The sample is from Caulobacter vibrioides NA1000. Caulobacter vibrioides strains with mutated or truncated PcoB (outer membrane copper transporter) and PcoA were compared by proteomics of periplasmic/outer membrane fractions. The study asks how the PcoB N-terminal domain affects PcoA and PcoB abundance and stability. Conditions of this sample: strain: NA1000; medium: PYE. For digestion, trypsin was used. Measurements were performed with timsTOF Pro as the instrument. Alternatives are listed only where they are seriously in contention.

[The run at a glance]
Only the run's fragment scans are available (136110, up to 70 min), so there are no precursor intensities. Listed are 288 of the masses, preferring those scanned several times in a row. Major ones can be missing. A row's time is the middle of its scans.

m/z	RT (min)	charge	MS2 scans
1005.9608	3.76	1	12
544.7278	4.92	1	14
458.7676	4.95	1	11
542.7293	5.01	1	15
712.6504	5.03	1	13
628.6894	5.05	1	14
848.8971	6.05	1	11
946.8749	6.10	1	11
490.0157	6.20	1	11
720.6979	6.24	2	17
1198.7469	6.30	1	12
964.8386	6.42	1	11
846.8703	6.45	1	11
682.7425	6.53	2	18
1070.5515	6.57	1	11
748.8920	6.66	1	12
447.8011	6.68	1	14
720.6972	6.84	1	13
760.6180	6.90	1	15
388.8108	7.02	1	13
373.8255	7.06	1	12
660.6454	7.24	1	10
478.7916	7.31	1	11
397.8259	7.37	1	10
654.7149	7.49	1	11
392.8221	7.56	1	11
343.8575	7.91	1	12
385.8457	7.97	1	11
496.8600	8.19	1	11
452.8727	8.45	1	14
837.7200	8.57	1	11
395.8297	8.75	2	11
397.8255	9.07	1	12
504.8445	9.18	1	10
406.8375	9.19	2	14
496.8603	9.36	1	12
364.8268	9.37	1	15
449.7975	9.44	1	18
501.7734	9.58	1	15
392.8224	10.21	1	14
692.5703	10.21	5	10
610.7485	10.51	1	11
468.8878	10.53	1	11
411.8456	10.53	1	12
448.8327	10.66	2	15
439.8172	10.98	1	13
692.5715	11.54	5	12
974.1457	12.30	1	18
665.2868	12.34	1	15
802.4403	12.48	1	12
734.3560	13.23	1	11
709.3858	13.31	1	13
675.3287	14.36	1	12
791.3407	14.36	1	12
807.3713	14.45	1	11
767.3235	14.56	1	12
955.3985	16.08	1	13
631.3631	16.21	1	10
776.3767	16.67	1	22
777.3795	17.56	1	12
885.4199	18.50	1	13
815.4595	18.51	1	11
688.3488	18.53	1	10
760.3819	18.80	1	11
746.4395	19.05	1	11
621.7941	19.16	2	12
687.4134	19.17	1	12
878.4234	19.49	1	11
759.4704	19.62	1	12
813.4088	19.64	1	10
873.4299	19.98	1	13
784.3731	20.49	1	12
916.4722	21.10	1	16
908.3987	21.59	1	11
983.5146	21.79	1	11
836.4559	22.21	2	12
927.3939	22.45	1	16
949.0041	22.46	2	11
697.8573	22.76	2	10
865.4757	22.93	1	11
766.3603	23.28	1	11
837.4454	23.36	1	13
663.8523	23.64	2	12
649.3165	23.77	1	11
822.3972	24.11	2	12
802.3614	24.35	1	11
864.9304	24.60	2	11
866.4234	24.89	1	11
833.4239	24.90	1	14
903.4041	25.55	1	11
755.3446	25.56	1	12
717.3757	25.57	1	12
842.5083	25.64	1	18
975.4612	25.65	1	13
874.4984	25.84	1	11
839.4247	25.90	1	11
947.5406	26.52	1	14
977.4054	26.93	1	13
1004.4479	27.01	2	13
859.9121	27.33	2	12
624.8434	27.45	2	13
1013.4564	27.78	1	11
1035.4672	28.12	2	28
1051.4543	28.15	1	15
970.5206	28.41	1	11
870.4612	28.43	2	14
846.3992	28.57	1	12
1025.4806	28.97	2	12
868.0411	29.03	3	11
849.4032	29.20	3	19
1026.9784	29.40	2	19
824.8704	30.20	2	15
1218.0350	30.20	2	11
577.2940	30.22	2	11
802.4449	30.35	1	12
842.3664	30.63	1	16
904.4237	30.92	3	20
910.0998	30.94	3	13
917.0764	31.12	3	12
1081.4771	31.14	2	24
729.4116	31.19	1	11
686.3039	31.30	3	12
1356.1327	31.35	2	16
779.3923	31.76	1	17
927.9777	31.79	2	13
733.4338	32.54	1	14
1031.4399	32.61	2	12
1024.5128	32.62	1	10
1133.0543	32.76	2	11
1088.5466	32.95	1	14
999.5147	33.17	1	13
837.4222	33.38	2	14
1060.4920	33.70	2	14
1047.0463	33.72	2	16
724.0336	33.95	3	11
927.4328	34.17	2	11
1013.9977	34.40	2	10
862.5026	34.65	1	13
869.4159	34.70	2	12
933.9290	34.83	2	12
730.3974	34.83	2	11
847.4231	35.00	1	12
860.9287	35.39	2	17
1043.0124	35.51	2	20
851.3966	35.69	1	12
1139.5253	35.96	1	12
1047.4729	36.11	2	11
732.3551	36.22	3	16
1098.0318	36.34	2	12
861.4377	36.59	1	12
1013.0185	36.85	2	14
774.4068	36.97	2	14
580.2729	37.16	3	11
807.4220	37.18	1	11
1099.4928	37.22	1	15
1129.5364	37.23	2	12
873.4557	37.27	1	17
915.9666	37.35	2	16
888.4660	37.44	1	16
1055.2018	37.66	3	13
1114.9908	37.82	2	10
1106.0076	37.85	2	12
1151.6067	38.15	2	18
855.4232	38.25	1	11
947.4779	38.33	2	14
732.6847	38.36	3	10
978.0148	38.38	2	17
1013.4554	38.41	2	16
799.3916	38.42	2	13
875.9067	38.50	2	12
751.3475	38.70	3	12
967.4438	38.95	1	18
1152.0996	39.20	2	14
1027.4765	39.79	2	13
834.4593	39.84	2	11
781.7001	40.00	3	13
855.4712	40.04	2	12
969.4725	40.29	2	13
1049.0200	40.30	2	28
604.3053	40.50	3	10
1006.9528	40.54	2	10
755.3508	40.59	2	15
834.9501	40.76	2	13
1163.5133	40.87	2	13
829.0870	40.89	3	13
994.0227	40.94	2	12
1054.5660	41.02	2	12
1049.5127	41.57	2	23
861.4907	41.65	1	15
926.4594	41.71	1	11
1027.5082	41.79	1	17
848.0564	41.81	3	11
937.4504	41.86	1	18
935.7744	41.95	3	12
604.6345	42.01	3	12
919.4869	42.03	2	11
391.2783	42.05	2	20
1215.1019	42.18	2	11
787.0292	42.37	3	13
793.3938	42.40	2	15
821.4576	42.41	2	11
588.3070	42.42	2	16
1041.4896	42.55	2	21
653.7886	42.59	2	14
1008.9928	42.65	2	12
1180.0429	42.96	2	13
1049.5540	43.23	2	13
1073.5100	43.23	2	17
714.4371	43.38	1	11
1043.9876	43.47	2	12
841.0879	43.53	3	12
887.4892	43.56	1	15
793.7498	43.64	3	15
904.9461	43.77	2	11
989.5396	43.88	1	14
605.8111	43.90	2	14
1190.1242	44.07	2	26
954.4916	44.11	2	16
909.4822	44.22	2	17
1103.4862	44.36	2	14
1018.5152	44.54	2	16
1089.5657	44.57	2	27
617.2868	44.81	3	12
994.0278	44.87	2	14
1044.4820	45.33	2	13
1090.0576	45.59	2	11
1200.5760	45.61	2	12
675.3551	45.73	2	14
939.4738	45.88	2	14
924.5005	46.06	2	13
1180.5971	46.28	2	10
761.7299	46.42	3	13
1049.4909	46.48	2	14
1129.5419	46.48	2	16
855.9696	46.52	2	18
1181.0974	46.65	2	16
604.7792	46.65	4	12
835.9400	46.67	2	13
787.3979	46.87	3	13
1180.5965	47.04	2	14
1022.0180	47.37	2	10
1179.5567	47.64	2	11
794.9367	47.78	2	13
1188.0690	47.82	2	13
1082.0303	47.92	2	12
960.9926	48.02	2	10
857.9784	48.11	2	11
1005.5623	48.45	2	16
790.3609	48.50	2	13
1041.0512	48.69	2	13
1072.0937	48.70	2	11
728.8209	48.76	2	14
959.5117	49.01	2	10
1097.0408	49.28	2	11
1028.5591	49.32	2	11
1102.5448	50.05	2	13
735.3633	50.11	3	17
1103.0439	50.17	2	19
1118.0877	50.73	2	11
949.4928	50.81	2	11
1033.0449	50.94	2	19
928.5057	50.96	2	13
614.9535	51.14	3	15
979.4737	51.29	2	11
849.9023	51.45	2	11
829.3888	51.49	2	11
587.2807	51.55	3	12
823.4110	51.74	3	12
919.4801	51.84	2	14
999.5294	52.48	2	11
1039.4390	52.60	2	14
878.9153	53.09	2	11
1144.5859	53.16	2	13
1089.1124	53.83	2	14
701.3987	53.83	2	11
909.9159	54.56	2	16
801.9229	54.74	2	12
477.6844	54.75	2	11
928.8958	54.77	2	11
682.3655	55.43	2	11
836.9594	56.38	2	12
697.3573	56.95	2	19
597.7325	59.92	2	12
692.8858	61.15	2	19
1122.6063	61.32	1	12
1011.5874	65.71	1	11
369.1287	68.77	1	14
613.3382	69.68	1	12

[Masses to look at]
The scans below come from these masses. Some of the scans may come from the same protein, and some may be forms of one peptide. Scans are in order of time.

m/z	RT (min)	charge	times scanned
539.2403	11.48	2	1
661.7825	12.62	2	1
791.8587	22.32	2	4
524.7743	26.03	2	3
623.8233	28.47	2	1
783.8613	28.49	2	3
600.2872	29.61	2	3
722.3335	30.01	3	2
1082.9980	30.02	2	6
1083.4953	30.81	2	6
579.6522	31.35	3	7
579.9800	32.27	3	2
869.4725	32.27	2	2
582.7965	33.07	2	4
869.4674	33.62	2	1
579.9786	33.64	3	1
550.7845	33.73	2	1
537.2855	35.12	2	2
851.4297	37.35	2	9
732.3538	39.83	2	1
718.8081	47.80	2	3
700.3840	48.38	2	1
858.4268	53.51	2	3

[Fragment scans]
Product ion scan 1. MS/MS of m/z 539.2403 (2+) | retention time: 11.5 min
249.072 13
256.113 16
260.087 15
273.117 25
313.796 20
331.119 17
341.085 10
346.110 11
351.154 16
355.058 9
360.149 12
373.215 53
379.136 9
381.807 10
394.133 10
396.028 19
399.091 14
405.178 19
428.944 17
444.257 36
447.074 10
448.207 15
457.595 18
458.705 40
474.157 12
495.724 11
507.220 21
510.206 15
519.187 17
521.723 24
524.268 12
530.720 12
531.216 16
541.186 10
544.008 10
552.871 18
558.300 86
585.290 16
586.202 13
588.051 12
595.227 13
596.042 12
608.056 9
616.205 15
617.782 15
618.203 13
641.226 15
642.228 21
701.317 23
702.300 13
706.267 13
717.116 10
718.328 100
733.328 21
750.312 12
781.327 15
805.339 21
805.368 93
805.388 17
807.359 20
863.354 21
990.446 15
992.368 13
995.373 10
Call: SGQSC(cam)NAPTR [almost certain]
Assigned peaks: 373.215 is y3, 444.257 is y4, 558.300 is y5, 718.328 is y6, 805.368 is y7, 990.446 is y9, 495.724 is y9^2, 273.117 is b3, 360.149 is b4, 701.317 is y6-NH3, 351.154 is y6-NH3^2, 458.705 is y8-NH3^2, 616.205 is b6-H2O, 530.720 is precursor-NH3^2

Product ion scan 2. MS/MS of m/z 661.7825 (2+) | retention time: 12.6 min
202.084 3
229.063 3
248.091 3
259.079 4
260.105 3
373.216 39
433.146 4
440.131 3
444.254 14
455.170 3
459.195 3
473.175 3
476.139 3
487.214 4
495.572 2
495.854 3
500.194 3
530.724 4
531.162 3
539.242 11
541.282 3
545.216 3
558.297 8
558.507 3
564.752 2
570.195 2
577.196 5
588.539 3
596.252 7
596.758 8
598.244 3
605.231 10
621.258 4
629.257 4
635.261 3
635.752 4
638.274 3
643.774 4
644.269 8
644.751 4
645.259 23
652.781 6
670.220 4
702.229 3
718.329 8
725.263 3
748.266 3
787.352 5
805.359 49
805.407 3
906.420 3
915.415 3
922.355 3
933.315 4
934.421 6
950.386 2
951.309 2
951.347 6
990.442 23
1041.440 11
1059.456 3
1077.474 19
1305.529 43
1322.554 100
Against scan 1, the neutral mass is about 245.08 Da heavier. Recurring here: that scan's y3, y4, y5, y6, y7 and y9. Shifted by that mass: that scan's b4 to 605.231 (b6 here).
Call: MNSGQSC(cam)NAPTR [almost certain]
Assigned peaks: 373.216 is y3, 444.254 is y4, 558.297 is y5, 718.329 is y6, 805.359 is y7, 990.442 is y9, 1077.474 is y10, 539.242 is y10^2, 596.252 is y11^2, 605.231 is b6, 541.282 is y5-NH3, 787.352 is y7-H2O, 915.415 is y8-H2O, 487.214 is y9-NH3^2, 1059.456 is y10-H2O, 530.724 is y10-NH3^2, 229.063 is b2-NH3, 500.194 is b5-H2O, 933.315 is b9-NH3, 652.781 is precursor-H2O^2, 1322.554 is precursor, 202.084 is internal NS, 433.146 is internal GQSC(cam), 596.758 is y11^2 isotope

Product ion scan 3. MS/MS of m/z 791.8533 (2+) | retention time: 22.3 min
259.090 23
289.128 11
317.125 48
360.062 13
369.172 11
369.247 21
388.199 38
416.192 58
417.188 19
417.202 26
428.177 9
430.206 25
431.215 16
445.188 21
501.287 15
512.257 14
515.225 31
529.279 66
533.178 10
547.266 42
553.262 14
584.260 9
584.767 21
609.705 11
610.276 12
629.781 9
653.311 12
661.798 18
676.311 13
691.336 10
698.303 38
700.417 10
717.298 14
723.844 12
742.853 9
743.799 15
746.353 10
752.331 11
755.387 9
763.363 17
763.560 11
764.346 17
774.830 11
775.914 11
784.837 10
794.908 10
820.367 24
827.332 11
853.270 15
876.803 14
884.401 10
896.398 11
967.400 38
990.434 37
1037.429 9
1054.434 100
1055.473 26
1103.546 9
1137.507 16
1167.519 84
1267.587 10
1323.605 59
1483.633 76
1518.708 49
Call: VC(cam)GVISM(ox)GSEADVDK [almost certain]
Assigned peaks: 547.266 is y5, 676.311 is y6, 967.400 is y9, 1054.434 is y10, 1167.519 is y11, 584.260 is y11^2, 1323.605 is y13, 1483.633 is y14, 317.125 is b3, 416.192 is b4, 529.279 is b5, 820.367 is b8, 990.434 is y10-CH4SO, 653.311 is y13-H2O^2, 289.128 is a3, 388.199 is a4, 501.287 is a5

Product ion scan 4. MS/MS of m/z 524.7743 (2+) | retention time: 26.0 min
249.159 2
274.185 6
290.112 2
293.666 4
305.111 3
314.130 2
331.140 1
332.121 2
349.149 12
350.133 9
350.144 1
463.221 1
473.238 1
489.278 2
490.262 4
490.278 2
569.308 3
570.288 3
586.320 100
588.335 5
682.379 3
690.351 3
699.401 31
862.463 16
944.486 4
Call: unassigned

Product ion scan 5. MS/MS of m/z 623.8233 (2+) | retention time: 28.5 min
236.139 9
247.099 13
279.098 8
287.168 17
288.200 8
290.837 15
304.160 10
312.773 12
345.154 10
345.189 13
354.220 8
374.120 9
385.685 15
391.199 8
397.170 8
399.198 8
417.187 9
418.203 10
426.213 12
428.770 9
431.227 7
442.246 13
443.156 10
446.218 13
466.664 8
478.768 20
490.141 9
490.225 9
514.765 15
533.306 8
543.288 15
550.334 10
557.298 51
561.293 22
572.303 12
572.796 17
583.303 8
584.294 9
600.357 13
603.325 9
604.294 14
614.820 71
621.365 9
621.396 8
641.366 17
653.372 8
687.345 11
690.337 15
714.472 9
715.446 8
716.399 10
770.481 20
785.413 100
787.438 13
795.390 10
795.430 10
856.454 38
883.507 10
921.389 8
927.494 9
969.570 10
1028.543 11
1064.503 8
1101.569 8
Call: FATAAVEPGDLR [almost certain]
Assigned peaks: 288.200 is y2, 557.298 is y5, 785.413 is y7, 856.454 is y8, 927.494 is y9, 1028.543 is y10, 514.765 is y10^2, 391.199 is b4, 561.293 is b6, 690.337 is b7, 442.246 is y4-H2O, 543.288 is b6-H2O, 533.306 is a6, 614.820 is precursor-H2O^2

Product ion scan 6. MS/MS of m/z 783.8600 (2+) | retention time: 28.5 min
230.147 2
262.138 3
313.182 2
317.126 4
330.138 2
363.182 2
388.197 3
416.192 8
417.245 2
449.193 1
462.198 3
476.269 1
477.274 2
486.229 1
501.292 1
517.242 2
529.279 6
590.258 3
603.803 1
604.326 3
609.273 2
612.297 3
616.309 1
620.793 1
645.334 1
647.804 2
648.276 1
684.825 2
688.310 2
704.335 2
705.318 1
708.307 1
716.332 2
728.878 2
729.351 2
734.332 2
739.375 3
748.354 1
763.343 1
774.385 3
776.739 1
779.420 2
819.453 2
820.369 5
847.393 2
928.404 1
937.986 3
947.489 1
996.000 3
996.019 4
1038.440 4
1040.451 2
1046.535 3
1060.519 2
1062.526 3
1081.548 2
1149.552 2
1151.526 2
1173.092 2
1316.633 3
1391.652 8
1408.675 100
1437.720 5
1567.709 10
Compared with scan 3, this peptide measures about 15.99 Da lighter. Shared peaks include that scan's b3, b4 and b5. Shifted by that mass: scan 3's y10 to 1038.440, y11 to 1151.526.
Call: VC(cam)GVISMGSEADVDK [almost certain]
Assigned peaks: 262.138 is y2, 763.343 is y7, 820.369 is y8, 1038.440 is y10, 1151.526 is y11, 734.332 is y14^2, 317.126 is b3, 416.192 is b4, 529.279 is b5, 616.309 is b6, 729.351 is b7-H2O, 388.197 is a4

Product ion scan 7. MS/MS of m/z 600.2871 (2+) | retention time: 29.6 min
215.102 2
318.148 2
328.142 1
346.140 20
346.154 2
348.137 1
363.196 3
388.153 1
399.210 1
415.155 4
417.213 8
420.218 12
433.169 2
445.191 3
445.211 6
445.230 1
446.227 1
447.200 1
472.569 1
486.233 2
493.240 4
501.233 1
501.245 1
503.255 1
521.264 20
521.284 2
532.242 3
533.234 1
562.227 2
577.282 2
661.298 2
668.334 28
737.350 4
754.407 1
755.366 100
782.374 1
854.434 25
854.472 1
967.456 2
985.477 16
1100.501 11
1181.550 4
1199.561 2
Call: VDMVSFTGSTR [almost certain]
Assigned peaks: 363.196 is y3, 420.218 is y4, 521.264 is y5, 668.334 is y6, 755.366 is y7, 854.434 is y8, 985.477 is y9, 493.240 is y9^2, 1100.501 is y10, 215.102 is b2, 346.140 is b3, 445.211 is b4, 532.242 is b5, 503.255 is y5-H2O, 737.350 is y7-H2O, 967.456 is y9-H2O, 661.298 is b6-H2O, 318.148 is a3, 417.213 is a4, 1199.561 is precursor

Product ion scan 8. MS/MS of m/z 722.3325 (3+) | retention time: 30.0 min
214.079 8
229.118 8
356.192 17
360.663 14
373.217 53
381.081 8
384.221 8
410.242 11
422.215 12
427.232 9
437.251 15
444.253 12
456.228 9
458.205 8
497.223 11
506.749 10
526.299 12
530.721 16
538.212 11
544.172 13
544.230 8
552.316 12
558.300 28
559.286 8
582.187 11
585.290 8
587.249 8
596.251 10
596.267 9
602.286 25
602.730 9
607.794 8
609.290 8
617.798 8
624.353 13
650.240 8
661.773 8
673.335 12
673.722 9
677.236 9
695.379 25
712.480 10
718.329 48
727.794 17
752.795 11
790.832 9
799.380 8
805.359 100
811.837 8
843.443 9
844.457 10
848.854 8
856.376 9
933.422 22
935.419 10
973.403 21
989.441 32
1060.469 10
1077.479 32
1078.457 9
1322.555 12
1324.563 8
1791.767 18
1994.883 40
Compared with scan 2, the neutral mass is about 842.43 Da heavier. Recurring here: that scan's y3, y4, y5, y6, y7, y10 and y11^2.
Call: AVGGGIASVMMNSGQSC(cam)NAPTR [highly likely]
Assigned peaks: 373.217 is y3, 444.253 is y4, 558.300 is y5, 718.329 is y6, 805.359 is y7, 933.422 is y8, 1077.479 is y10, 596.267 is y11^2, 1322.555 is y12, 661.773 is y12^2, 1994.883 is y20, 526.299 is b7, 843.443 is b10, 356.192 is y3-NH3, 427.232 is y4-NH3, 458.205 is y8-H2O^2, 973.403 is y9-NH3, 530.721 is y10-NH3^2, 587.249 is y11-H2O^2, 811.837 is y15-NH3^2, 989.441 is y20-NH3^2, 437.251 is b6-H2O

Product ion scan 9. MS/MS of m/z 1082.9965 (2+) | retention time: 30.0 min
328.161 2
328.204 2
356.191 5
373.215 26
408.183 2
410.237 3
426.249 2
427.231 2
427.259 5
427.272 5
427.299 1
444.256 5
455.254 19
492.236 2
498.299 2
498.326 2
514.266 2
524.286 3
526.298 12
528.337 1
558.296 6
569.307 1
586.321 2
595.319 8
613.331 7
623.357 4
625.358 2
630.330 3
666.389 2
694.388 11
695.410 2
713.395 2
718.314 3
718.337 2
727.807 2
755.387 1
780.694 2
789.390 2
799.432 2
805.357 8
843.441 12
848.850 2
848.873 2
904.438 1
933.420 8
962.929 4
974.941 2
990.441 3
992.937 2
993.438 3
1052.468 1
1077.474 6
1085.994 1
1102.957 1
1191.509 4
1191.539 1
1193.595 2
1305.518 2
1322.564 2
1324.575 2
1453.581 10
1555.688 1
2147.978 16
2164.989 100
Relative to scan 2, the neutral mass is about 842.43 Da heavier. The peaks in common include that scan's y3, y4, y5, y6, y7, y9 and y10.
Call: AVAGGVASVMMNSGQSC(cam)NAPTR [more likely than not]; else AVGGGIASVMMNSGQSC(cam)NAPTR [less likely]
More than one sequence is compatible with the scan.
Assigned peaks (top candidate): 373.215 is y3, 444.256 is y4, 558.296 is y5, 718.337 is y6, 805.357 is y7, 933.420 is y8, 990.441 is y9, 1077.474 is y10, 1191.509 is y11, 1322.564 is y12, 1453.581 is y13, 356.191 is b5, 455.254 is b6, 526.298 is b7, 613.331 is b8, 843.441 is b10, 426.249 is y4-H2O, 427.231 is y4-NH3, 1305.518 is y12-NH3, 595.319 is b8-H2O, 694.388 is b9-H2O, 2164.989 is precursor

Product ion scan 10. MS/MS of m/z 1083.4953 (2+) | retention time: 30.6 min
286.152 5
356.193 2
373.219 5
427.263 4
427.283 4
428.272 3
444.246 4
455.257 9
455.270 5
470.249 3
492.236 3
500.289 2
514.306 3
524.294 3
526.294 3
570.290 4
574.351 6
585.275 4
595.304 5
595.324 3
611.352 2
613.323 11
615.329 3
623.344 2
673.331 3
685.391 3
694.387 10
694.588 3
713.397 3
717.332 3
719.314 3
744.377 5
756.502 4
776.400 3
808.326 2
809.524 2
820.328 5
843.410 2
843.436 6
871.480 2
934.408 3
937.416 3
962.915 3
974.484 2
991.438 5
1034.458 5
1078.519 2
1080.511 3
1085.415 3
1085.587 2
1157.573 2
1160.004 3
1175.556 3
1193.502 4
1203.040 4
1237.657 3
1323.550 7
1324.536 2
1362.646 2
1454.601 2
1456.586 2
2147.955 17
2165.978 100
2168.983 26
Call: AVAGGVASVMMNSGQSC(cam)N(deam)APTR [highly likely]; else AVAGGVASVMMNSGQ(deam)SC(cam)NAPTR [less likely]
Positional isomers that this scan does not fully resolve.
Assigned peaks (top candidate): 373.219 is y3, 719.314 is y6, 934.408 is y8, 991.438 is y9, 1323.550 is y12, 1454.601 is y13, 962.915 is y19^2, 356.193 is b5, 455.257 is b6, 526.294 is b7, 613.323 is b8, 843.436 is b10, 974.484 is b11, 1175.556 is b13, 595.324 is b8-H2O, 694.387 is b9-H2O, 427.263 is a6, 2165.978 is precursor

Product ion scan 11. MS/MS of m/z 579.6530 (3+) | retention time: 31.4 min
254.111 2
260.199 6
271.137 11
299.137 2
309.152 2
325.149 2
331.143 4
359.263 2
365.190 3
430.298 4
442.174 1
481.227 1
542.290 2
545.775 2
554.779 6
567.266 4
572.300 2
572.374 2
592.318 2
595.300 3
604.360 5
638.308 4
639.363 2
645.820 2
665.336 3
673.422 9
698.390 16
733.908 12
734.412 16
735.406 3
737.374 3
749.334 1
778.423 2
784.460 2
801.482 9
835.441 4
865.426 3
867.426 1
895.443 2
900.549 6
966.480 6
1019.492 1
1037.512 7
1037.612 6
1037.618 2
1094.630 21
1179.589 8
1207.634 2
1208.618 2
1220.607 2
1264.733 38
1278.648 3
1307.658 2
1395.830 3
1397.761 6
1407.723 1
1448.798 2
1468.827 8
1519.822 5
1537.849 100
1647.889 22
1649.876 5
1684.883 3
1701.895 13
Call: AQAAMGIGHVQTAAAVLK [almost certain]
Assigned peaks: 260.199 is y2, 359.263 is y3, 430.298 is y4, 572.374 is y6, 673.422 is y7, 801.482 is y8, 900.549 is y9, 1037.612 is y10, 1094.630 is y11, 604.360 is y12^2, 1264.733 is y13, 698.390 is y14^2, 733.908 is y15^2, 1537.849 is y16, 271.137 is b3, 1307.658 is b14, 784.460 is y8-NH3, 1448.798 is y15-H2O, 1519.822 is y16-H2O, 1647.889 is y17-H2O, 254.111 is b3-NH3, 325.149 is b4-NH3, 645.820 is b14-NH3^2, 331.143 is internal AAMG, 365.190 is internal HVQ, 734.412 is y15^2 isotope

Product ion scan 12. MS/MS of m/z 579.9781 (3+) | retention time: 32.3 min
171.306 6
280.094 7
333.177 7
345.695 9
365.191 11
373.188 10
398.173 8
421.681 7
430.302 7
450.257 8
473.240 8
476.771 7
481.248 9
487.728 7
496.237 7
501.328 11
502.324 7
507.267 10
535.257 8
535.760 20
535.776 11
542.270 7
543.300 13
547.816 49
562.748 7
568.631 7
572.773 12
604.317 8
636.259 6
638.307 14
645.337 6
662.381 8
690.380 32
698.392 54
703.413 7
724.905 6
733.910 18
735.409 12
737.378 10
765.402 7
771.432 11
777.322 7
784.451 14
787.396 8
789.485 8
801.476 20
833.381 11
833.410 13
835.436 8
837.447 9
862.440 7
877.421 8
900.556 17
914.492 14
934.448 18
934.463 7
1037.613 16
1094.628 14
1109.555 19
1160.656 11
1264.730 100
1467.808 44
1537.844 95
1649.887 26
Relative to scan 11, this peptide measures about 0.98 Da heavier. The peaks in common include that scan's y8, y9, y10, y11, y13, y14^2, y15^2 and y16.
Call: AQ(deam)AAMGIGHVQTAAAVLK [highly likely]; else AQAAMGIGHVQTAAAVLK isolated at M+1 [less likely]
Either deamidation, or the instrument picked a heavier isotope.
Assigned peaks (top candidate): 430.302 is y4, 801.476 is y8, 900.556 is y9, 1037.613 is y10, 1094.628 is y11, 547.816 is y11^2, 1264.730 is y13, 698.392 is y14^2, 733.910 is y15^2, 1537.844 is y16, 784.451 is y8-NH3, 724.905 is y15-H2O^2, 1649.887 is y17-NH3, 787.396 is b17-H2O^2, 365.191 is internal HVQ, 373.188 is internal AMGI

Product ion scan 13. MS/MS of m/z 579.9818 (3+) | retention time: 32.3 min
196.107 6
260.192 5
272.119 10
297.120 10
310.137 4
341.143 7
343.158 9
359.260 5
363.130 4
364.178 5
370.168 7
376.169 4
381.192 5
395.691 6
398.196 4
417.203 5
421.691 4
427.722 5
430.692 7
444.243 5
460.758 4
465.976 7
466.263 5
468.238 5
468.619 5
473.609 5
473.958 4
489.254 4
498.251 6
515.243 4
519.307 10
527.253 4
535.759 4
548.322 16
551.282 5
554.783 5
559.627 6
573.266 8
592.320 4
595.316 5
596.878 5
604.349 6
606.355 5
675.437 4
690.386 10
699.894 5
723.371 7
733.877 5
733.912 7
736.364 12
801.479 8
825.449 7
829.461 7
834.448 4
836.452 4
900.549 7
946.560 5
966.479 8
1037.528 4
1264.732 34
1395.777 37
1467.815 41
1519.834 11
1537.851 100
The same precursor as scan 12 and at about the same time. Recurring here: scan 12's y8, y9, y13, y15^2 and y16.
Call: AQ(deam)AAMGIGHVQTAAAVLK [highly likely]
Assigned peaks: 260.192 is y2, 359.260 is y3, 801.479 is y8, 900.549 is y9, 519.307 is y10^2, 1264.732 is y13, 1395.777 is y14, 733.912 is y15^2, 1537.851 is y16, 272.119 is b3, 343.158 is b4, 1519.834 is y16-H2O, 825.449 is y17-NH3^2

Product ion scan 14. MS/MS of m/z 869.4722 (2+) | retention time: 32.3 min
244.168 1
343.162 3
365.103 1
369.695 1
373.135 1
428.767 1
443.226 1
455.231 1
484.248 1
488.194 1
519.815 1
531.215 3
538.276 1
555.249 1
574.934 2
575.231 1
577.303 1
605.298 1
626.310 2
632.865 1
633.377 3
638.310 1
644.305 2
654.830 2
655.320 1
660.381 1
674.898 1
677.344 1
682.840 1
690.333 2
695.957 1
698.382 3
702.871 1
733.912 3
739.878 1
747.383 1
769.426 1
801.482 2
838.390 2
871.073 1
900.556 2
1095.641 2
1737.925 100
The same neutral mass as scan 13, in a different charge state and at about the same time. Recurring here: that scan's b4, y8, y9 and y15^2.
Call: AQ(deam)AAMGIGHVQTAAAVLK [almost certain]
Assigned peaks: 801.482 is y8, 900.556 is y9, 632.865 is y13^2, 698.382 is y14^2, 733.912 is y15^2, 769.426 is y16^2, 343.162 is b4, 531.215 is b6, 644.305 is b7, 838.390 is b9, 654.830 is b14^2, 690.333 is b15^2, 739.878 is b16^2, 1737.925 is precursor

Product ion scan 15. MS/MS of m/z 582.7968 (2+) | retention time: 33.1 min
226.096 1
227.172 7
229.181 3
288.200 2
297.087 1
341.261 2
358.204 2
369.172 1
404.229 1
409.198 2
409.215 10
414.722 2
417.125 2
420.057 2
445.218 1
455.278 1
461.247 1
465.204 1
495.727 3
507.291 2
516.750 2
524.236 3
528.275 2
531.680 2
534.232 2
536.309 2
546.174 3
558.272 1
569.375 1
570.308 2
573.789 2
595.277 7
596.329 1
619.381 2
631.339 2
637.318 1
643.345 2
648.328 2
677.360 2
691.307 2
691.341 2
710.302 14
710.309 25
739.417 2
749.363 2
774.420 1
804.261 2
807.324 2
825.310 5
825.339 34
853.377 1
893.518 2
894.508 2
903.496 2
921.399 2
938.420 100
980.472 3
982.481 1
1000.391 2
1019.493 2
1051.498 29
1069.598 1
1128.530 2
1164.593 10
Call: IILDDADFSR [almost certain]
Assigned peaks: 409.215 is y3, 524.236 is y4, 595.277 is y5, 710.309 is y6, 825.339 is y7, 938.420 is y8, 1051.498 is y9, 227.172 is b2, 455.278 is b4, 570.308 is b5, 807.324 is y7-H2O, 921.399 is y8-NH3, 573.789 is precursor-H2O^2

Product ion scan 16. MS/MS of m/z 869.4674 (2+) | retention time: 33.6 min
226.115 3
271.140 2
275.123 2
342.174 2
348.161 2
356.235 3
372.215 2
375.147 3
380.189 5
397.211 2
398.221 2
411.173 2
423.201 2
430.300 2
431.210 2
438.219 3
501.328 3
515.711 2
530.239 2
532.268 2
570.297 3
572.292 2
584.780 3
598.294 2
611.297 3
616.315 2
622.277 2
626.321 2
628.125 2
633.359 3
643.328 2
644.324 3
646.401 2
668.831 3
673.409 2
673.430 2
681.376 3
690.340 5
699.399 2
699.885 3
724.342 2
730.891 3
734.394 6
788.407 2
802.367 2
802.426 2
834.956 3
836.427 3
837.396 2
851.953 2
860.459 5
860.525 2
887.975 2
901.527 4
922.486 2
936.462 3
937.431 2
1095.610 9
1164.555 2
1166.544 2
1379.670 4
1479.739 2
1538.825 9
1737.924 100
Compared with scan 11, this peptide measures about 0.98 Da heavier. The peaks in common include scan 11's b3, y4 and y7. Shifted by that mass, divided by the ion's charge: scan 11's y9 to 901.527, y11 to 1095.610, y15^2 to 734.394, y16 to 1538.825.
Call: AQAAMGIGHVQ(deam)TAAAVLK [almost certain]
Assigned peaks: 430.300 is y4, 501.328 is y5, 673.430 is y7, 901.527 is y9, 1095.610 is y11, 633.359 is y13^2, 734.394 is y15^2, 1538.825 is y16, 271.140 is b3, 342.174 is b4, 530.239 is b6, 643.328 is b7, 837.396 is b9, 936.462 is b10, 1166.544 is b12, 1379.670 is b15, 690.340 is b15^2, 860.459 is precursor-H2O^2, 1737.924 is precursor

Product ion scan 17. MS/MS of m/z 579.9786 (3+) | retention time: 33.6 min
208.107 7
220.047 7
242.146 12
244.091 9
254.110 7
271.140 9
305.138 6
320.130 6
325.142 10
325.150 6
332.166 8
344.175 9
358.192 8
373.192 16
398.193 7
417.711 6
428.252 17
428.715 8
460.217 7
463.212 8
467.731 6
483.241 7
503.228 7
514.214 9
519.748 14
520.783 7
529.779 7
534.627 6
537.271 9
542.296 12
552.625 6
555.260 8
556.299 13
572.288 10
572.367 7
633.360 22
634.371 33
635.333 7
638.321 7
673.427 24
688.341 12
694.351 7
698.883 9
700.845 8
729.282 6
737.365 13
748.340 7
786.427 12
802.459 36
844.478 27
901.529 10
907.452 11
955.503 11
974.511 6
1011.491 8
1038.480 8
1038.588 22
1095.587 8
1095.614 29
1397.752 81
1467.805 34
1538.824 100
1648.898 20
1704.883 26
Same neutral mass as scan 16, in a different charge state and at about the same time. Shared peaks include that scan's b3, y7, y9, y11, y13^2 and y16.
Call: AQAAMGIGHVQ(deam)TAAAVLK [almost certain]
Assigned peaks: 572.367 is y6, 673.427 is y7, 802.459 is y8, 901.529 is y9, 1038.588 is y10, 1095.614 is y11, 633.360 is y13^2, 698.883 is y14^2, 1467.805 is y15, 1538.824 is y16, 556.299 is y17^3, 271.140 is b3, 1648.898 is y17-H2O, 254.110 is b3-NH3, 325.150 is b4-NH3, 460.217 is b10-NH3^2, 242.146 is internal AAV

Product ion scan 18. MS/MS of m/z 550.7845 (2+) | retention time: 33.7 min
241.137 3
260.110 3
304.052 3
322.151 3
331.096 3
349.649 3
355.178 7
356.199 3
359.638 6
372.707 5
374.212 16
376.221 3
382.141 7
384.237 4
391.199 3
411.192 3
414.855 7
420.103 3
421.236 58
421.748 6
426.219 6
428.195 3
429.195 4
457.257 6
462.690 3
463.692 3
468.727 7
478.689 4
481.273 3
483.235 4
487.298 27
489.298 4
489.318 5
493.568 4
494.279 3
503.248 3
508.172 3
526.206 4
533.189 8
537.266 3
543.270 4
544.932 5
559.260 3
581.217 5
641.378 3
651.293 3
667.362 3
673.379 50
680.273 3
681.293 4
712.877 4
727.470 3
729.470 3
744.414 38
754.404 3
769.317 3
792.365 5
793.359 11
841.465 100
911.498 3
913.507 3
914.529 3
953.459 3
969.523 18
Call: MGAPAWLAQR [almost certain]
Assigned peaks: 374.212 is y3, 487.298 is y4, 673.379 is y5, 744.414 is y6, 372.707 is y6^2, 841.465 is y7, 421.236 is y7^2, 969.523 is y9, 260.110 is b3, 428.195 is b5, 355.178 is internal PAW

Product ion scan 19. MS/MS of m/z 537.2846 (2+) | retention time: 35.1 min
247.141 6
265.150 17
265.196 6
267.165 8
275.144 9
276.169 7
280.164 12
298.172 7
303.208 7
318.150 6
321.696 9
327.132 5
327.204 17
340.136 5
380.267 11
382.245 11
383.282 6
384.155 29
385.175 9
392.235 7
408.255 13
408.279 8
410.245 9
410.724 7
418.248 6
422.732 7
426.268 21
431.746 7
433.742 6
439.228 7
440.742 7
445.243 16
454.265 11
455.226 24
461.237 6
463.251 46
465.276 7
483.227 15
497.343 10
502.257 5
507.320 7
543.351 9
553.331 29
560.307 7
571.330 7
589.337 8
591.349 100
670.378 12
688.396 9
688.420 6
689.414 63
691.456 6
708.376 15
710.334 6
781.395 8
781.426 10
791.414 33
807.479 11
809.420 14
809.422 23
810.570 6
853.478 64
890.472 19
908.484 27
Call: GYYVKPTVF [almost certain]
Assigned peaks: 265.150 is y2, 463.251 is y4, 591.349 is y5, 853.478 is y7, 384.155 is b3, 483.227 is b4, 708.376 is b6, 809.420 is b7, 908.484 is b8, 247.141 is y2-H2O, 445.243 is y4-H2O, 791.414 is b7-H2O, 890.472 is b8-H2O, 455.226 is a4, 781.426 is a7, 327.132 is internal YY, 327.204 is internal KPT, 426.268 is internal VKPT

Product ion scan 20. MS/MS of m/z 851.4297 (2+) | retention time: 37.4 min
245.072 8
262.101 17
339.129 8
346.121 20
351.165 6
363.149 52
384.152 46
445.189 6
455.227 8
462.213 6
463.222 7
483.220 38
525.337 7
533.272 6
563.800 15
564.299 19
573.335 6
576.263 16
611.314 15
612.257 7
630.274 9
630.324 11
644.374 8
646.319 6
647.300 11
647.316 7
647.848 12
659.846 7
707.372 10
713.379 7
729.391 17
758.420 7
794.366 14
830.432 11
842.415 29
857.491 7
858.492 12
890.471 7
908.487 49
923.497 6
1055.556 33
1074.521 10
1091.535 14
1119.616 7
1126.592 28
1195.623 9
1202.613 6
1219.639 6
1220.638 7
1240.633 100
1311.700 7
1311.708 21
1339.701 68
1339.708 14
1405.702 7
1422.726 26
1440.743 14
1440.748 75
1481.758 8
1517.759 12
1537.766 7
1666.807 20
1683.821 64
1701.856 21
Compared with scan 19, the neutral mass is about 628.29 Da heavier. The peaks in common include that scan's b3, b4 and b8. Shifted by that mass: that scan's y4 to 1091.535 (y10 here), y5 to 1219.639 (y11 here), y7 to 1481.758 (y13 here).
Call: GYYVKPTVFANVTNE [almost certain]
Assigned peaks: 262.101 is y2, 363.149 is y3, 462.213 is y4, 576.263 is y5, 647.300 is y6, 794.366 is y7, 1091.535 is y10, 1219.639 is y11, 659.846 is y12^2, 1481.758 is y13, 384.152 is b3, 483.220 is b4, 611.314 is b5, 908.487 is b8, 1055.556 is b9, 1126.592 is b10, 563.800 is b10^2, 1240.633 is b11, 1339.701 is b12, 1440.748 is b13, 245.072 is y2-NH3, 346.121 is y3-NH3, 445.189 is y4-NH3, 630.274 is y6-NH3, 1074.521 is y10-NH3, 1202.613 is y11-NH3, 890.471 is b8-H2O, 1422.726 is b13-H2O, 1537.766 is b14-NH3, 455.227 is a4, 1311.708 is a12, 842.415 is precursor-H2O^2, 630.324 is internal PTVFAN, 564.299 is b10^2 isotope, 1220.638 is y11 isotope

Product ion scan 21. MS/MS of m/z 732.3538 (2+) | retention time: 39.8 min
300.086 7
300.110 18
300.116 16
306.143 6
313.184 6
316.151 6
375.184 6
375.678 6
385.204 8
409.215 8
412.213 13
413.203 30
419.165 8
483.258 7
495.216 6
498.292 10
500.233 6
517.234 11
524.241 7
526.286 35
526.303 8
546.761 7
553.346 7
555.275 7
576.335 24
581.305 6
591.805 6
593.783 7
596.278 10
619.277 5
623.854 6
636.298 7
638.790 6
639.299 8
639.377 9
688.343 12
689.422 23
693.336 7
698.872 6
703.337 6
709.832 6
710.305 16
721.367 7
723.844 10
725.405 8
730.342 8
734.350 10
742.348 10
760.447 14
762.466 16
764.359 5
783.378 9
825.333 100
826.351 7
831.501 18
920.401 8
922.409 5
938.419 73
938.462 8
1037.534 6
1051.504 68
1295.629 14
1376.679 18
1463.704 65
Relative to scan 15, the neutral mass is about 299.11 Da heavier. Shared peaks include scan 15's y3, y4, y6, y7, y8 and y9. Shifted by that mass: that scan's b2 to 526.286 (b5 here).
Call: SPN(deam)IILDDADFSR [highly likely]
Assigned peaks: 409.215 is y3, 524.241 is y4, 710.305 is y6, 825.333 is y7, 938.419 is y8, 1051.504 is y9, 1376.679 is y12, 300.116 is b3, 413.203 is b4, 526.286 is b5, 639.377 is b6, 920.401 is y8-H2O, 385.204 is a4, 498.292 is a5, 723.844 is precursor-NH3^2, 1463.704 is precursor

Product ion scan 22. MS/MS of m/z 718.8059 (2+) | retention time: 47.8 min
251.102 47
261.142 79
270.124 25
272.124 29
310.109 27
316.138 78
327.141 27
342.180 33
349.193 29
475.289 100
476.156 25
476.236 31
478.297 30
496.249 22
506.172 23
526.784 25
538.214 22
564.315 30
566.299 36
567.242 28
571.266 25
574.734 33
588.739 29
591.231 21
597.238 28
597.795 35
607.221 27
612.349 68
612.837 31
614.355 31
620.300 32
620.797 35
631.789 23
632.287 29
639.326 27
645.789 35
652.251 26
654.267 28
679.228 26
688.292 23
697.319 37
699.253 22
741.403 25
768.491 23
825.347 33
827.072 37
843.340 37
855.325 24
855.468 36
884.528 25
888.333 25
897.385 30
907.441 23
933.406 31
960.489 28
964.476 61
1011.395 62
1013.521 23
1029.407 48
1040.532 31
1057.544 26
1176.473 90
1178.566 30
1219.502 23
Call: EWGDHAFGEFLE [about even]
Assigned peaks: 261.142 is y2, 843.340 is b7, 1029.407 is b9, 1176.473 is b10, 588.739 is b10^2, 607.221 is b5-H2O, 1011.395 is b9-H2O

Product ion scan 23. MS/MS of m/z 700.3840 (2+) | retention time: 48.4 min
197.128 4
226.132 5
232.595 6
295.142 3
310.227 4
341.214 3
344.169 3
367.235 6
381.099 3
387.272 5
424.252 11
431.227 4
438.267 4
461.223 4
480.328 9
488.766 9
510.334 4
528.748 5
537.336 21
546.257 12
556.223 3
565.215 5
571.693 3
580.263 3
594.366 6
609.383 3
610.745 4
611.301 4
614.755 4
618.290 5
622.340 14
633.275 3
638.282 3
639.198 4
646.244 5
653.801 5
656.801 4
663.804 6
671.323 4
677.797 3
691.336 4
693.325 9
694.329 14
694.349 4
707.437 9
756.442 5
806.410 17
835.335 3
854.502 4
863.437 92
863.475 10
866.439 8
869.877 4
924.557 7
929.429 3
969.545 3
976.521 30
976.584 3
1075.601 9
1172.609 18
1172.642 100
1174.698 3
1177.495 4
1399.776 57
Call: VGAPVIGLFDAGGAR [almost certain]
Assigned peaks: 431.227 is y5, 546.257 is y6, 693.325 is y7, 806.410 is y8, 863.437 is y9, 976.521 is y10, 488.766 is y10^2, 1075.601 is y11, 1172.642 is y12, 622.340 is y13^2, 424.252 is b5, 537.336 is b6, 594.366 is b7, 707.437 is b8, 854.502 is b9, 969.545 is b10, 197.128 is internal PV, 367.235 is internal PVIG

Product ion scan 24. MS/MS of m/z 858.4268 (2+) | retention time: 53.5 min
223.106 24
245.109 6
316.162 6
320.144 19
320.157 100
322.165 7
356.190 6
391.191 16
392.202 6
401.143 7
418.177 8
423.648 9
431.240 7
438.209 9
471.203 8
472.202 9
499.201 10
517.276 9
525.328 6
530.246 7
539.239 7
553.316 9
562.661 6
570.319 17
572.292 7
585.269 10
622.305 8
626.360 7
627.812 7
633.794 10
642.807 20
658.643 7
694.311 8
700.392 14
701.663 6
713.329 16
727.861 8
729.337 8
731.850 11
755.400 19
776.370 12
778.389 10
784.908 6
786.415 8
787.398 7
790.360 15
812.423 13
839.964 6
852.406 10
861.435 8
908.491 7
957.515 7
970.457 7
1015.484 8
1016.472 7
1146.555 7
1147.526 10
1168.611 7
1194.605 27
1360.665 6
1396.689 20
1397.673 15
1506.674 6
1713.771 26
Call: AGQVTLNGAGPDLMAPFG [highly likely]
Assigned peaks: 223.106 is y2, 320.157 is y3, 391.191 is y4, 1360.665 is y14, 356.190 is b4, 570.319 is b6, 812.423 is b9, 1194.605 is b13, 1396.689 is b15, 852.406 is b10-NH3, 316.162 is internal APF

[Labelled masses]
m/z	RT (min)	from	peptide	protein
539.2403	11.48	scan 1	SGQSC(cam)NAPTR	Aldehyde dehydrogenase (A0A0H3C6U9)
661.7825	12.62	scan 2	MNSGQSC(cam)NAPTR	Aldehyde dehydrogenase (A0A0H3C6U9)
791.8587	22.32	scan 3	VC(cam)GVISM(ox)GSEADVDK	Aldehyde dehydrogenase (A0A0H3C6U9)
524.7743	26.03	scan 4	unassigned	-
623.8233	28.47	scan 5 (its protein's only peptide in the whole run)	FATAAVEPGDLR	ftrA (rests on one peptide)
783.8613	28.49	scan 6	VC(cam)GVISMGSEADVDK	Aldehyde dehydrogenase (A0A0H3C6U9)
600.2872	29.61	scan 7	VDMVSFTGSTR	Aldehyde dehydrogenase (A0A0H3C6U9)
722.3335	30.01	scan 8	AVGGGIASVMMNSGQSC(cam)NAPTR	-
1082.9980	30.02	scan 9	AVAGGVASVMMNSGQSC(cam)NAPTR (uncertain)	Aldehyde dehydrogenase (A0A0H3C6U9), if the peptide is right
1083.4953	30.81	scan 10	AVAGGVASVMMNSGQSC(cam)N(deam)APTR (site uncertain)	Aldehyde dehydrogenase (A0A0H3C6U9)
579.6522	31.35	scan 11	AQAAMGIGHVQTAAAVLK	Aldehyde dehydrogenase (A0A0H3C6U9)
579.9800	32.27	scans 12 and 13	AQ(deam)AAMGIGHVQTAAAVLK	Aldehyde dehydrogenase (A0A0H3C6U9)
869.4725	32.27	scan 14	AQ(deam)AAMGIGHVQTAAAVLK	Aldehyde dehydrogenase (A0A0H3C6U9)
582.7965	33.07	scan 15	IILDDADFSR	Aldehyde dehydrogenase (A0A0H3C6U9)
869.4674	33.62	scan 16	AQAAMGIGHVQ(deam)TAAAVLK	Aldehyde dehydrogenase (A0A0H3C6U9)
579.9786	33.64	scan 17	AQAAMGIGHVQ(deam)TAAAVLK	Aldehyde dehydrogenase (A0A0H3C6U9)
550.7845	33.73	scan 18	MGAPAWLAQR	Aldehyde dehydrogenase (A0A0H3C6U9)
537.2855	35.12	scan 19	GYYVKPTVF	Aldehyde dehydrogenase (A0A0H3C6U9)
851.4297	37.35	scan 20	GYYVKPTVFANVTNE	Aldehyde dehydrogenase (A0A0H3C6U9)
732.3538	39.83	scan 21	SPN(deam)IILDDADFSR	Aldehyde dehydrogenase (A0A0H3C6U9)
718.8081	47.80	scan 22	EWGDHAFGEFLE (only a guess)	Aldehyde dehydrogenase (A0A0H3C6U9), if the peptide is right
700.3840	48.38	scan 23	VGAPVIGLFDAGGAR	Propionyl-CoA carboxylase beta chain (A0A0H3CB02)
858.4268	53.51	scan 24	AGQVTLNGAGPDLMAPFG	Aldehyde dehydrogenase (A0A0H3C6U9)

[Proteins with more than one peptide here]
- Scans 1, 2, 3, 6, 7, 10, 11, 12, 13, 14, 15, 16, 17, 18, 19, 20, 21 and 24: 12 peptides of Aldehyde dehydrogenase (CCNA_00424, A0A0H3C6U9). These scans cover residues 32-46, 92-119, 216-226, 250-284, 357-371 and 427-444 of its 479 residues. Scans 9 and 22 may belong here too.